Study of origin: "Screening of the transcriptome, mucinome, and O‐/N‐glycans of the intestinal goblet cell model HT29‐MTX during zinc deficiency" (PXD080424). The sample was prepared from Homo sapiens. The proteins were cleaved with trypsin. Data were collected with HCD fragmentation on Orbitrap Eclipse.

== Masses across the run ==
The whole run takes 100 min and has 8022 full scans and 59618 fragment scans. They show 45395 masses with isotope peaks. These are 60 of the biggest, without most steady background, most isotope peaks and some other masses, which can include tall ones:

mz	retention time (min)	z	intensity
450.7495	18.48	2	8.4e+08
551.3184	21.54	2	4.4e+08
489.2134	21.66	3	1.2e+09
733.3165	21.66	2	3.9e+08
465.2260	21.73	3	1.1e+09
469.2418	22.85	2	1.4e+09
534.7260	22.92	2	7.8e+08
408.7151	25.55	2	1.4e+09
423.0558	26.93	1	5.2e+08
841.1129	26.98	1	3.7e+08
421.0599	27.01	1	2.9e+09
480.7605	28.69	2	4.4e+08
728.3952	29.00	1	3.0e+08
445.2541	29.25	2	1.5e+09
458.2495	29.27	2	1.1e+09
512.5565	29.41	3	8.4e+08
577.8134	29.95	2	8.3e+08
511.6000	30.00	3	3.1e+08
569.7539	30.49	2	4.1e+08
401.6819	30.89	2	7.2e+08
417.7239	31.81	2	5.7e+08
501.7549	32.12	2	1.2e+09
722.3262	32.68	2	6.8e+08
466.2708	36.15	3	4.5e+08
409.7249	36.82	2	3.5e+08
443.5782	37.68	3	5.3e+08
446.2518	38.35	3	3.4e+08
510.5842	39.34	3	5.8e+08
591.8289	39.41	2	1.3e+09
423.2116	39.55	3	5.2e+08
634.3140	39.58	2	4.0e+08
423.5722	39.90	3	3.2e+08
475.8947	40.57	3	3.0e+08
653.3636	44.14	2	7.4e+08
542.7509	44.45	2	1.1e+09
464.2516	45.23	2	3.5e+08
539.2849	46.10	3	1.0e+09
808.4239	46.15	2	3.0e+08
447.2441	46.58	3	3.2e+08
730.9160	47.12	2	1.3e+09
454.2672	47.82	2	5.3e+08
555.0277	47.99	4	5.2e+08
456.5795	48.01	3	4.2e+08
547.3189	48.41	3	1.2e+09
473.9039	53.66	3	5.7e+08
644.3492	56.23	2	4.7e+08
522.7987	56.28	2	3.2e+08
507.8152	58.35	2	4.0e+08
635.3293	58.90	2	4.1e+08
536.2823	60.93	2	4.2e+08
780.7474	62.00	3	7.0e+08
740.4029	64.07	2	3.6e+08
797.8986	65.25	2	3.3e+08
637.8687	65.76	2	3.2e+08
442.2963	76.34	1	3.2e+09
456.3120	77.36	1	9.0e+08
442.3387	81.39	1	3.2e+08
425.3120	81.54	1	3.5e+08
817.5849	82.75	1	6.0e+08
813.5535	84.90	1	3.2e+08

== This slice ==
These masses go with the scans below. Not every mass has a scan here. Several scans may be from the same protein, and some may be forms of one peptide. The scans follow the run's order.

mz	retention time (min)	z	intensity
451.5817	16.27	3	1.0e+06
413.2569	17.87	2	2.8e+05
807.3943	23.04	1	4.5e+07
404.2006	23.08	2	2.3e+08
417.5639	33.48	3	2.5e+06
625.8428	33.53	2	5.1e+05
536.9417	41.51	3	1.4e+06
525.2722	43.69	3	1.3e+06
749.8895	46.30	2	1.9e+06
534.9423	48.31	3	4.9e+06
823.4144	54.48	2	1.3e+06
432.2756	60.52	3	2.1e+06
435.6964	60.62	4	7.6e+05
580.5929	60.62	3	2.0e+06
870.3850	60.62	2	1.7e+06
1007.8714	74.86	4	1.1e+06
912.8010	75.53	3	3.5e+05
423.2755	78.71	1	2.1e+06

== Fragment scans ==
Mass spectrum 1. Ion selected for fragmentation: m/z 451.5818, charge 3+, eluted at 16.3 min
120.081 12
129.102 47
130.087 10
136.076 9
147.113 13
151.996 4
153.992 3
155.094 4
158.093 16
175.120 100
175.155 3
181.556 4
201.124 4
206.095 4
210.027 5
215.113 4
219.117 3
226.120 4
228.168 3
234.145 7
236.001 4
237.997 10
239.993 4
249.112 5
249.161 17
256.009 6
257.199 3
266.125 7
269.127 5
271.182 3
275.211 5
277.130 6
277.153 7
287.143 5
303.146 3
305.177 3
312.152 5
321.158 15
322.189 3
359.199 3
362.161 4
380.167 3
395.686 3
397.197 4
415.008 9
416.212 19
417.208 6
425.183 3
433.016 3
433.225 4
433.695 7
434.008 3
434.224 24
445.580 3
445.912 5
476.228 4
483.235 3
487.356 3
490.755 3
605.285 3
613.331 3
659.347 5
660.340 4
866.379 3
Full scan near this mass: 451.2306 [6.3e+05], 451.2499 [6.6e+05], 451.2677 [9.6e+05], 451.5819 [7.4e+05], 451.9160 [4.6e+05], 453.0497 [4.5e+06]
Matched peaks:
| m/z | ion |
|---|---|
| 147.113 | y1 |
| 275.211 | y2 |
| 487.356 | y4 |
| 266.125 | b2 |
| 380.167 | b3 |
| 312.152 | b5(2+) |
| 866.379 | b7 |
| 433.695 | b7(2+) |
| 129.102 | y1-H2O |
| 130.087 | y1-NH3 |
| 257.199 | y2-H2O |
| 362.161 | b3-H2O |
| 605.285 | b5-H2O |
| 303.146 | b5-H2O(2+) |
| 425.183 | b7-NH3(2+) |
| 445.580 | prec-H2O(3+) |
| 445.912 | prec-NH3(3+) |
Match: HQNKDQDIVKK (high, 99%)
Source protein: Tumor necrosis factor receptor superfamily member 11B (TNFRSF11B, O00300)

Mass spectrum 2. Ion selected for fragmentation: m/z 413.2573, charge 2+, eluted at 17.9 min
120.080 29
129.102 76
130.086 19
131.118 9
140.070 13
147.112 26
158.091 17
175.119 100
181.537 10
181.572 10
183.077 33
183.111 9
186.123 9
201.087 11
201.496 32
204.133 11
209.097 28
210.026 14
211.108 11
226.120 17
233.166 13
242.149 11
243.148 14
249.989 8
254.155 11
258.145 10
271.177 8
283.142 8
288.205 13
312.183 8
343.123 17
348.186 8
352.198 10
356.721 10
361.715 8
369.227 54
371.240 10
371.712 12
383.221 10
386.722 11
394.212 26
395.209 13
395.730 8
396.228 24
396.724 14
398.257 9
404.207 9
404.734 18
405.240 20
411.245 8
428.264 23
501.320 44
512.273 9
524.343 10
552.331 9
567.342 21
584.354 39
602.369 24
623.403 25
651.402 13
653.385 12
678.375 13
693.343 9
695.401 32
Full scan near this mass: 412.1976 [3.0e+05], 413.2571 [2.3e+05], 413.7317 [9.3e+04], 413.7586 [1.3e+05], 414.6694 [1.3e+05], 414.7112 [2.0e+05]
Matched peaks:
| m/z | ion |
|---|---|
| 175.119 | y1 |
| 371.240 | y3 |
| 428.264 | y4 |
| 584.354 | y5 |
| 242.149 | b2 |
| 398.257 | b3 |
| 552.331 | b5 |
| 651.402 | b6 |
| 158.091 | y1-NH3 |
| 567.342 | y5-NH3 |
| 695.401 | y6-NH3 |
| 623.403 | a6 |
Match: IQRGPVR (fairly high, 95%)
Source protein: Small ribosomal subunit protein eS17 (RPS17, P08708) (or a close relative)

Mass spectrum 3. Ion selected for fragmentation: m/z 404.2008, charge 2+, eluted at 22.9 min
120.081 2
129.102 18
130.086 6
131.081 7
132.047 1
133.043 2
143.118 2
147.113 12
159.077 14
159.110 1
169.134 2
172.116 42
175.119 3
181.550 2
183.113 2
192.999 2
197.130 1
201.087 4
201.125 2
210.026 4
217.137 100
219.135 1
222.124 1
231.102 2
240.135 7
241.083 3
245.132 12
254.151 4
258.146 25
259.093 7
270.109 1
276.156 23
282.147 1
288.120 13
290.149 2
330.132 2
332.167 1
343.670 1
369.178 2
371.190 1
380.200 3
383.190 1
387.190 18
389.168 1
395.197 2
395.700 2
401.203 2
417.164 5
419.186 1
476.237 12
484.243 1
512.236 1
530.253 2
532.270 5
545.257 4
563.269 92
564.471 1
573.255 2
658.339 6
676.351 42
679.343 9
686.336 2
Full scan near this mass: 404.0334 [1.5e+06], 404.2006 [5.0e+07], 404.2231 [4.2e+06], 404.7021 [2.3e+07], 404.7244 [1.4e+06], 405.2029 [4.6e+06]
Matched peaks:
| m/z | ion |
|---|---|
| 147.113 | y1 |
| 276.156 | y2 |
| 476.237 | y4 |
| 563.269 | y5 |
| 676.351 | y6 |
| 245.132 | b2 |
| 332.167 | b3 |
| 129.102 | y1-H2O |
| 130.086 | y1-NH3 |
| 258.146 | y2-H2O |
| 387.190 | y3-H2O |
| 545.257 | y5-H2O |
| 658.339 | y6-H2O |
| 217.137 | a2 |
| 395.197 | prec-H2O(2+) |
| 131.081 | int(SA-CO) |
| 159.077 | int(SA) |
| 183.113 | int(LS-H2O) |
| 201.087 | int(AE) |
| 201.125 | int(LS) |
| 241.083 | int(EE-H2O) |
| 259.093 | int(EE) |
| 270.109 | int(SAE-H2O) |
| 288.120 | int(SAE) |
| 330.132 | int(AEE) |
| 401.203 | int(LSAE) |
| 417.164 | int(SAEE) |
Match: MLSAEEK (high, 98%)
Source protein: Hemoglobin fetal subunit beta (P02081, Bos taurus) (or a close relative), a common contaminant

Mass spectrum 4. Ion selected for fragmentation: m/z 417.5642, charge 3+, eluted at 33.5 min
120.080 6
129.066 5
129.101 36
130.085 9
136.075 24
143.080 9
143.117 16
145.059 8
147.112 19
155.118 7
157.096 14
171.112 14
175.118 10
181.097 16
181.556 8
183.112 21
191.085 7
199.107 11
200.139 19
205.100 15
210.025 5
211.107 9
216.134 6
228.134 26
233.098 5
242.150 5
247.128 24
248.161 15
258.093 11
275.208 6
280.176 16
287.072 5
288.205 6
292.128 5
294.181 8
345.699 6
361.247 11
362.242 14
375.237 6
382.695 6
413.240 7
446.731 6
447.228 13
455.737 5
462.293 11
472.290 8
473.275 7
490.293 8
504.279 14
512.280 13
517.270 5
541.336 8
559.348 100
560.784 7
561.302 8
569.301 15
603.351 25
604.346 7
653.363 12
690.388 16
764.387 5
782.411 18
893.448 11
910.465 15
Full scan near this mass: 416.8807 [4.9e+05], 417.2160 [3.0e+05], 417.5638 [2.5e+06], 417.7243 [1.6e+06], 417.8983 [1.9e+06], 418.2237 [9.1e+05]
Matched peaks:
| m/z | ion |
|---|---|
| 147.112 | y1 |
| 275.208 | y2 |
| 362.242 | y3 |
| 490.293 | y4 |
| 653.363 | y5 |
| 782.411 | y6 |
| 910.465 | y7 |
| 455.737 | y7(2+) |
| 512.280 | y8(2+) |
| 569.301 | y9(2+) |
| 228.134 | b2 |
| 129.101 | y1-H2O |
| 130.085 | y1-NH3 |
| 472.290 | y4-H2O |
| 473.275 | y4-NH3 |
| 764.387 | y6-H2O |
| 382.695 | y6-H2O(2+) |
| 893.448 | y7-NH3 |
| 446.731 | y7-H2O(2+) |
| 447.228 | y7-NH3(2+) |
| 560.784 | y9-NH3(2+) |
| 211.107 | b2-NH3 |
| 200.139 | a2 |
| 136.075 | imm. Y |
Match: LNLQEYQSKK (high, 99%)
Source protein: Succinate--CoA ligase [GDP-forming] subunit beta, mitochondrial (SUCLG2, Q96I99)

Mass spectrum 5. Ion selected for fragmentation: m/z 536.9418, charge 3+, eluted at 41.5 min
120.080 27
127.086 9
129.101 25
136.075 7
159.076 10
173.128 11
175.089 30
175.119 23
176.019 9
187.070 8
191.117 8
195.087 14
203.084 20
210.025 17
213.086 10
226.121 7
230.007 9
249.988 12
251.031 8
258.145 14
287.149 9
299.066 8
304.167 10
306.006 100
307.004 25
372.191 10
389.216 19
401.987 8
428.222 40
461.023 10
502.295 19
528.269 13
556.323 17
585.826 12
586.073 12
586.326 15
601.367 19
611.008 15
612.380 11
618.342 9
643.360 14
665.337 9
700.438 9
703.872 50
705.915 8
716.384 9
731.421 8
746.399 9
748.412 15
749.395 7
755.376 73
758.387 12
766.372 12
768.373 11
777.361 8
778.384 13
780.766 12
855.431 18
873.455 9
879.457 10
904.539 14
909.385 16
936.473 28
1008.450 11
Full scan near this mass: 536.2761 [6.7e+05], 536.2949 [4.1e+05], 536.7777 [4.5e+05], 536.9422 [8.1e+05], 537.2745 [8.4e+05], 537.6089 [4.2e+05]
Matched peaks:
| m/z | ion |
|---|---|
| 389.216 | y3 |
| 502.295 | y4 |
| 601.367 | y5 |
| 700.438 | y6 |
| 904.539 | y8 |
| 703.872 | y13(2+) |
| 755.376 | y14(2+) |
| 203.084 | b2 |
| 909.385 | b9 |
| 1008.450 | b10 |
| 129.101 | y1-H2O |
| 258.145 | y2-NH3 |
| 372.191 | y3-NH3 |
| 175.089 | a2 |
| 304.167 | int(GFV) |
| 120.080 | imm. F |
Match: VCGDSDKGFVVINQK (high, 99%)
Source protein: T-complex protein 1 subunit zeta (CCT6A, P40227)

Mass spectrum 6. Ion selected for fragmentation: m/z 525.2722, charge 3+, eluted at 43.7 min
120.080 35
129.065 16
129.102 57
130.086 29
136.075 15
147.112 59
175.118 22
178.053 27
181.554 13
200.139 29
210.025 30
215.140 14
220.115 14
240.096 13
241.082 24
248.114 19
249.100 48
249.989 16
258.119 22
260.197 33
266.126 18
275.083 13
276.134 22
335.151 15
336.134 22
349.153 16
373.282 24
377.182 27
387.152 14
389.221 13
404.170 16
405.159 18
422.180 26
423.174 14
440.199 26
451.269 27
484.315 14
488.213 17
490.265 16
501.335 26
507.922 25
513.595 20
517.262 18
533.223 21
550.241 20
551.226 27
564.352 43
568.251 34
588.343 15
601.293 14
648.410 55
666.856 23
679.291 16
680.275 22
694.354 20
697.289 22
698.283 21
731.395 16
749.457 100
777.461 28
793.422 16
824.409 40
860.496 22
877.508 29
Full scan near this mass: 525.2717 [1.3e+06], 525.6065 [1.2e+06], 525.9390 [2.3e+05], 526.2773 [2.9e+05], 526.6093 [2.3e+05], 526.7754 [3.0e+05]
Matched peaks:
| m/z | ion |
|---|---|
| 147.112 | y1 |
| 260.197 | y2 |
| 373.282 | y3 |
| 501.335 | y4 |
| 648.410 | y5 |
| 749.457 | y6 |
| 877.508 | y7 |
| 266.126 | b2 |
| 568.251 | b5 |
| 697.289 | b6 |
| 349.153 | b6(2+) |
| 129.102 | y1-H2O |
| 130.086 | y1-NH3 |
| 484.315 | y4-NH3 |
| 860.496 | y7-NH3 |
| 248.114 | b2-H2O |
| 249.100 | b2-NH3 |
| 335.151 | b3-H2O |
| 336.134 | b3-NH3 |
| 422.180 | b4-H2O |
| 550.241 | b5-H2O |
| 551.226 | b5-NH3 |
| 679.291 | b6-H2O |
| 680.275 | b6-NH3 |
| 404.170 | b7-H2O(2+) |
| 276.134 | int(FQ) |
| 377.182 | int(QTF) |
| 389.221 | int(FQL) |
| 490.265 | int(TFQL) |
| 120.080 | imm. F |
Match: QHSSQEQTFQLLK (high, 99%)
Source protein: Tumor necrosis factor receptor superfamily member 11B (TNFRSF11B, O00300)

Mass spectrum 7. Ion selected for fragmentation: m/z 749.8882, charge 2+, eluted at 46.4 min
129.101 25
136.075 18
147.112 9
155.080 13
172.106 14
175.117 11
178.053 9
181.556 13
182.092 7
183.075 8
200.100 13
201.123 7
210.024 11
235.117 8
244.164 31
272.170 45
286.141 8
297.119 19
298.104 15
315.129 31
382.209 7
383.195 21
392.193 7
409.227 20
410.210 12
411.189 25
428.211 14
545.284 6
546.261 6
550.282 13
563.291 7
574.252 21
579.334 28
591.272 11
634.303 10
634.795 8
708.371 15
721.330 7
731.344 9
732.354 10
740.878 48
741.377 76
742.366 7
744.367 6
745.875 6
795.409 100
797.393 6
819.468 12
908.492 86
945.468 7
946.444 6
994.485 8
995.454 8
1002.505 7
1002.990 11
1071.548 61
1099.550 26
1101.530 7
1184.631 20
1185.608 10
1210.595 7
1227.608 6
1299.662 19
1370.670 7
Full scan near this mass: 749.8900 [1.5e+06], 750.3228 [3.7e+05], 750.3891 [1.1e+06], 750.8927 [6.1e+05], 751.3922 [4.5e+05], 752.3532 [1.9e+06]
Matched peaks:
| m/z | ion |
|---|---|
| 175.117 | y1 |
| 272.170 | y2 |
| 409.227 | y3 |
| 579.334 | y5 |
| 708.371 | y6 |
| 795.409 | y7 |
| 908.492 | y8 |
| 1071.548 | y9 |
| 1184.631 | y10 |
| 1299.662 | y11 |
| 200.100 | b2 |
| 315.129 | b3 |
| 428.211 | b4 |
| 591.272 | b5 |
| 1227.608 | b11 |
| 182.092 | b2-H2O |
| 183.075 | b2-NH3 |
| 297.119 | b3-H2O |
| 298.104 | b3-NH3 |
| 411.189 | b4-NH3 |
| 574.252 | b5-NH3 |
| 172.106 | a2 |
| 740.878 | prec-H2O(2+) |
| 741.377 | prec-NH3(2+) |
| 201.123 | int(IS) |
| 235.117 | int(HP) |
| 136.075 | imm. Y |
Match: QADLYISEGLHPR (high, 99%)
Source protein: T-complex protein 1 subunit zeta (CCT6A, P40227) (or a close relative)

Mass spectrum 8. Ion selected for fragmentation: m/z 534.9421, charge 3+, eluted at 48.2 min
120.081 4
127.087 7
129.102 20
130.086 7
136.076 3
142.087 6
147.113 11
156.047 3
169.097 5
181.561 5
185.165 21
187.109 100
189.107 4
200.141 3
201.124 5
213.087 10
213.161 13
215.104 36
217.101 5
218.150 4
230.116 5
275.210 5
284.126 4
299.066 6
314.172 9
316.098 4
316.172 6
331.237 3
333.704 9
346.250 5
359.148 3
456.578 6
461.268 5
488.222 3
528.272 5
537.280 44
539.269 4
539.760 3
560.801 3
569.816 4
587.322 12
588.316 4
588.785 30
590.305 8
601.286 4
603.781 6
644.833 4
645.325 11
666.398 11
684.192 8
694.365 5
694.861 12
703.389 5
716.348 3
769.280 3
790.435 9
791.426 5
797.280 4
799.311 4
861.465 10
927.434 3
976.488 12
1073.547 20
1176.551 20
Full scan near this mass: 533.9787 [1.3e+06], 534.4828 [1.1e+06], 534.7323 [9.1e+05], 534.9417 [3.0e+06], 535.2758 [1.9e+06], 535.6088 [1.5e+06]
Matched peaks:
| m/z | ion |
|---|---|
| 147.113 | y1 |
| 275.210 | y2 |
| 346.250 | y3 |
| 461.268 | y4 |
| 590.305 | y5 |
| 703.389 | y6 |
| 790.435 | y7 |
| 861.465 | y8 |
| 976.488 | y9 |
| 1073.547 | y10 |
| 537.280 | y10(2+) |
| 1176.551 | y11 |
| 588.785 | y11(2+) |
| 645.325 | y12(2+) |
| 694.861 | y13(2+) |
| 215.104 | b2 |
| 314.172 | b3 |
| 129.102 | y1-H2O |
| 130.086 | y1-NH3 |
| 528.272 | y10-H2O(2+) |
| 187.109 | a2 |
| 185.165 | int(VI-CO) |
| 189.107 | int(IC-CO) |
| 200.141 | int(AK) |
| 201.124 | int(SL) |
| 213.087 | int(PD) |
| 213.161 | int(VI) |
| 217.101 | int(IC) |
| 284.126 | int(PDA) |
| 316.098 | int(CPD) |
| 316.172 | int(VIC) |
Match: DVVICPDASLEDAKK (high, 99%)
Source protein: Parkinson disease protein 7 (PARK7, Q99497)

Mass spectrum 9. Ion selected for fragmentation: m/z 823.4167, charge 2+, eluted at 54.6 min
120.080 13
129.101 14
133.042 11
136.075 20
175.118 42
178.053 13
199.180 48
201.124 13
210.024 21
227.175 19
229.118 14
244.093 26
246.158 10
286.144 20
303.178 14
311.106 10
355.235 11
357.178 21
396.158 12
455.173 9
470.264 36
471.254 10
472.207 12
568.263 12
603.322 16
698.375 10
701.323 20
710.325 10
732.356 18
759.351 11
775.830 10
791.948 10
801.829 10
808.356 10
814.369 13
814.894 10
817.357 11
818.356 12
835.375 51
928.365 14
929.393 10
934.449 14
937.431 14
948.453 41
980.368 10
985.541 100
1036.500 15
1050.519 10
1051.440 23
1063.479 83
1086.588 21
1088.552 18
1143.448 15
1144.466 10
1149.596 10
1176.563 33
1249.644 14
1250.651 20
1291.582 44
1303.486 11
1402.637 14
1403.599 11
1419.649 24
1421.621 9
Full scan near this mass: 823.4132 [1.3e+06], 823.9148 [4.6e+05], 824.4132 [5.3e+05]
Matched peaks:
| m/z | ion |
|---|---|
| 175.118 | y1 |
| 303.178 | y2 |
| 603.322 | y5 |
| 732.356 | y6 |
| 835.375 | y7 |
| 948.453 | y8 |
| 1063.479 | y9 |
| 1176.563 | y10 |
| 1291.582 | y11 |
| 1419.649 | y12 |
| 710.325 | y12(2+) |
| 227.175 | b2 |
| 355.235 | b3 |
| 470.264 | b4 |
| 698.375 | b6 |
| 817.357 | y7-H2O |
| 818.356 | y7-NH3 |
| 1402.637 | y12-NH3 |
| 701.323 | y12-H2O(2+) |
| 199.180 | a2 |
| 814.894 | prec-NH3(2+) |
| 201.124 | int(DI-CO) |
| 229.118 | int(DI) |
| 244.093 | int(QD) |
| 357.178 | int(IQD) |
Match: IIQDIDLCENSVQR (high, 99%)
Source protein: Tumor necrosis factor receptor superfamily member 11B (TNFRSF11B, O00300)

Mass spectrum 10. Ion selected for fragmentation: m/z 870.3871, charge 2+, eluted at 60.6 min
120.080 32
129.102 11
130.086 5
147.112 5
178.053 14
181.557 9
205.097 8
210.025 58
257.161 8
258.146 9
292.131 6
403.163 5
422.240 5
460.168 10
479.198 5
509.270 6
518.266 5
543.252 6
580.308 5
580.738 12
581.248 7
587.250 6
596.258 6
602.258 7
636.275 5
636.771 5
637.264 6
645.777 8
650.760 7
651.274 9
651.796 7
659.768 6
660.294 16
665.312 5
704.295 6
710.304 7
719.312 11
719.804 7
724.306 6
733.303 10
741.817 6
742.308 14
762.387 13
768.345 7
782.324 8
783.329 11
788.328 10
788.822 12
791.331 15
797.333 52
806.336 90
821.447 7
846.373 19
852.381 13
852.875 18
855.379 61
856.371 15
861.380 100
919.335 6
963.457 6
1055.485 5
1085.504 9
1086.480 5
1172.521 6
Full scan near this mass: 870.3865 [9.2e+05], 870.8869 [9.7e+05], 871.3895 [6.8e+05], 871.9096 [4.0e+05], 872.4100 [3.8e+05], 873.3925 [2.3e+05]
Matched peaks:
| m/z | ion |
|---|---|
| 147.112 | y1 |
| 422.240 | y3 |
| 509.270 | y4 |
| 580.308 | y5 |
| 821.447 | y7 |
| 1085.504 | y9 |
| 543.252 | y9(2+) |
| 1172.521 | y10 |
| 660.294 | y11(2+) |
| 768.345 | y13(2+) |
| 205.097 | b2 |
| 292.131 | b3 |
| 129.102 | y1-H2O |
| 130.086 | y1-NH3 |
| 257.161 | y2-H2O |
| 258.146 | y2-NH3 |
| 651.796 | y11-NH3(2+) |
| 788.328 | y14-NH3(2+) |
| 403.163 | b4-H2O |
| 637.264 | b6-H2O |
| 861.380 | prec-H2O(2+) |
| 120.080 | imm. F |
Match: FGSEFSPELQASFQK with a calcium ion in place of two protons (+37.947 Da); the site is not settled (fairly high, 90%)
Source protein: Hemoglobin fetal subunit beta (P02081, Bos taurus) (or a close relative), a common contaminant

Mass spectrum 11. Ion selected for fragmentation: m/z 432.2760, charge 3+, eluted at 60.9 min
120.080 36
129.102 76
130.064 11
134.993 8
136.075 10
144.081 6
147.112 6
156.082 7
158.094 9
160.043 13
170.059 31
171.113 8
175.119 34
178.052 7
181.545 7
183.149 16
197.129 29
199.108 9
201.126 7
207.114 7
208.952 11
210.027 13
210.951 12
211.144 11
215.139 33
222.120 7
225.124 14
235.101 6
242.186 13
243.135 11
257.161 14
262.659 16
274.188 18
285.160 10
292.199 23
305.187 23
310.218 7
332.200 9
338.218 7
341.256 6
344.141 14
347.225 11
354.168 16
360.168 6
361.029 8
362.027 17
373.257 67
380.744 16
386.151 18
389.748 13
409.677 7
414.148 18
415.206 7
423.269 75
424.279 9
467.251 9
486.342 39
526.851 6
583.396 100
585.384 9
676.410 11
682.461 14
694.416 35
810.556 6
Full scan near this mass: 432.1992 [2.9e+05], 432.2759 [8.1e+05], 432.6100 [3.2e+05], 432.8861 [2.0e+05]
Matched peaks:
| m/z | ion |
|---|---|
| 175.119 | y1 |
| 274.188 | y2 |
| 373.257 | y3 |
| 486.342 | y4 |
| 583.396 | y5 |
| 292.199 | y5(2+) |
| 682.461 | y6 |
| 810.556 | y7 |
| 526.851 | y9(2+) |
| 243.135 | b2 |
| 158.094 | y1-NH3 |
| 257.161 | y2-NH3 |
| 225.124 | b2-H2O |
| 354.168 | b3-H2O |
| 467.251 | b4-H2O |
| 694.416 | b6-H2O |
| 215.139 | a2 |
| 341.256 | int(LKV) |
Match: ELELKVPLVVR (high, 99%)
Source protein: Succinate--CoA ligase [GDP-forming] subunit beta, mitochondrial (SUCLG2, Q96I99)

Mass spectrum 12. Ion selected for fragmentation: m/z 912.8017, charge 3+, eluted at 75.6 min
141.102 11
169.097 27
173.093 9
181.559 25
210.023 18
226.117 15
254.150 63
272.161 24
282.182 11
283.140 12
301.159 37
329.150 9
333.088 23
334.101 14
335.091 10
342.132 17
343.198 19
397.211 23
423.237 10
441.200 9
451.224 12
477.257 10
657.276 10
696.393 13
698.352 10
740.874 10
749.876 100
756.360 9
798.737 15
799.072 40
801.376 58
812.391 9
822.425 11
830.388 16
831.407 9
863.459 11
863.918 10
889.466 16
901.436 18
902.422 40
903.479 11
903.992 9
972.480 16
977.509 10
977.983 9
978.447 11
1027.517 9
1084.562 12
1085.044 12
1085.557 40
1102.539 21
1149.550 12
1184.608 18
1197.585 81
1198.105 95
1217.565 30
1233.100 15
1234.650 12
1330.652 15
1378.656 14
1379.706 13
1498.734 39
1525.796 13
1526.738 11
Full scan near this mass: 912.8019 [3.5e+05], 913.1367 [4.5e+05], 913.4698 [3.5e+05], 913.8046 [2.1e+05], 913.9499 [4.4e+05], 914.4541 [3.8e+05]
Matched peaks:
| m/z | ion |
|---|---|
| 830.388 | y8 |
| 901.436 | y9 |
| 451.224 | y9(2+) |
| 972.480 | y10 |
| 1085.557 | y11 |
| 1184.608 | y12 |
| 1525.796 | y15 |
| 977.509 | y19(2+) |
| 1084.562 | y21(2+) |
| 1197.585 | y23(2+) |
| 1233.100 | y24(2+) |
| 173.093 | b2 |
| 272.161 | b3 |
| 343.198 | b4 |
| 756.360 | y7-NH3 |
| 254.150 | b3-H2O |
| 342.132 | int(PED) |
| 397.211 | int(VAPE) |
| 441.200 | int(PEDV) |
| 657.276 | int(PEDVSE) |
Match: ATVAPEDVSEVIFGHVLAAGCGQNPVR (fairly high, 90%)
Source protein: Acetyl-CoA acetyltransferase, cytosolic (ACAT2, Q9BWD1)

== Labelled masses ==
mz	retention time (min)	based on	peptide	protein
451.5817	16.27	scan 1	HQNKDQDIVKK	TNFRSF11B
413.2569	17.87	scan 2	IQRGPVR	RPS17 (or a close relative)
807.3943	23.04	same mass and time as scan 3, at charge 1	MLSAEEK	Hemoglobin fetal subunit beta (P02081) of Bos taurus (or a close relative), a contaminant
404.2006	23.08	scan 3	MLSAEEK	Hemoglobin fetal subunit beta (P02081) of Bos taurus (or a close relative), a contaminant
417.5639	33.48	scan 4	LNLQEYQSKK	SUCLG2
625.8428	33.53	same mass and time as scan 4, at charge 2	LNLQEYQSKK	SUCLG2
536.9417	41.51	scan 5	VCGDSDKGFVVINQK	CCT6A
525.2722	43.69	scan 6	QHSSQEQTFQLLK	TNFRSF11B
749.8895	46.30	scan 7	QADLYISEGLHPR	CCT6A (or a close relative)
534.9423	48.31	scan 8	DVVICPDASLEDAKK	PARK7
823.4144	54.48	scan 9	IIQDIDLCENSVQR	TNFRSF11B
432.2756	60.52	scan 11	ELELKVPLVVR	SUCLG2
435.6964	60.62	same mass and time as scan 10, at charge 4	FGSEFSPELQASFQK + a calcium ion in place of two protons (+37.947 Da) (site open)	Hemoglobin fetal subunit beta (P02081) of Bos taurus (or a close relative), a contaminant
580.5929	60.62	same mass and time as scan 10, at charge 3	FGSEFSPELQASFQK, carrying a calcium ion in place of two protons (+37.947 Da) at an undetermined site	Hemoglobin fetal subunit beta (P02081) of Bos taurus (or a close relative), a contaminant
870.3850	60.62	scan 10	FGSEFSPELQASFQK and a calcium ion in place of two protons (+37.947 Da), position not fixed by the fragments	Hemoglobin fetal subunit beta (P02081) of Bos taurus (or a close relative), a contaminant
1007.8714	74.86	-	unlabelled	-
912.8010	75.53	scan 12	ATVAPEDVSEVIFGHVLAAGCGQNPVR	ACAT2
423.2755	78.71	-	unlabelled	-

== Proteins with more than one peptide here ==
- Scans 1, 6 and 9: 3 peptides of Tumor necrosis factor receptor superfamily member 11B (TNFRSF11B, O00300). These scans cover residues 243-255 and 259-283 of its 401 residues.
- Scans 3 and 10: 2 peptides of Hemoglobin fetal subunit beta (P02081, Bos taurus), a common contaminant. These scans cover residues 1-7 and 117-131 of its 145 residues.
- Scans 4 and 11: 2 peptides of Succinate--CoA ligase [GDP-forming] subunit beta, mitochondrial (SUCLG2, Q96I99). These scans cover residues 38-47 and 382-392 of its 432 residues.
- Scans 5 and 7: 2 peptides of T-complex protein 1 subunit zeta (CCT6A, P40227). These scans cover residues 105-117 and 281-295 of its 531 residues. 1 of the peptides could also come from a close relative.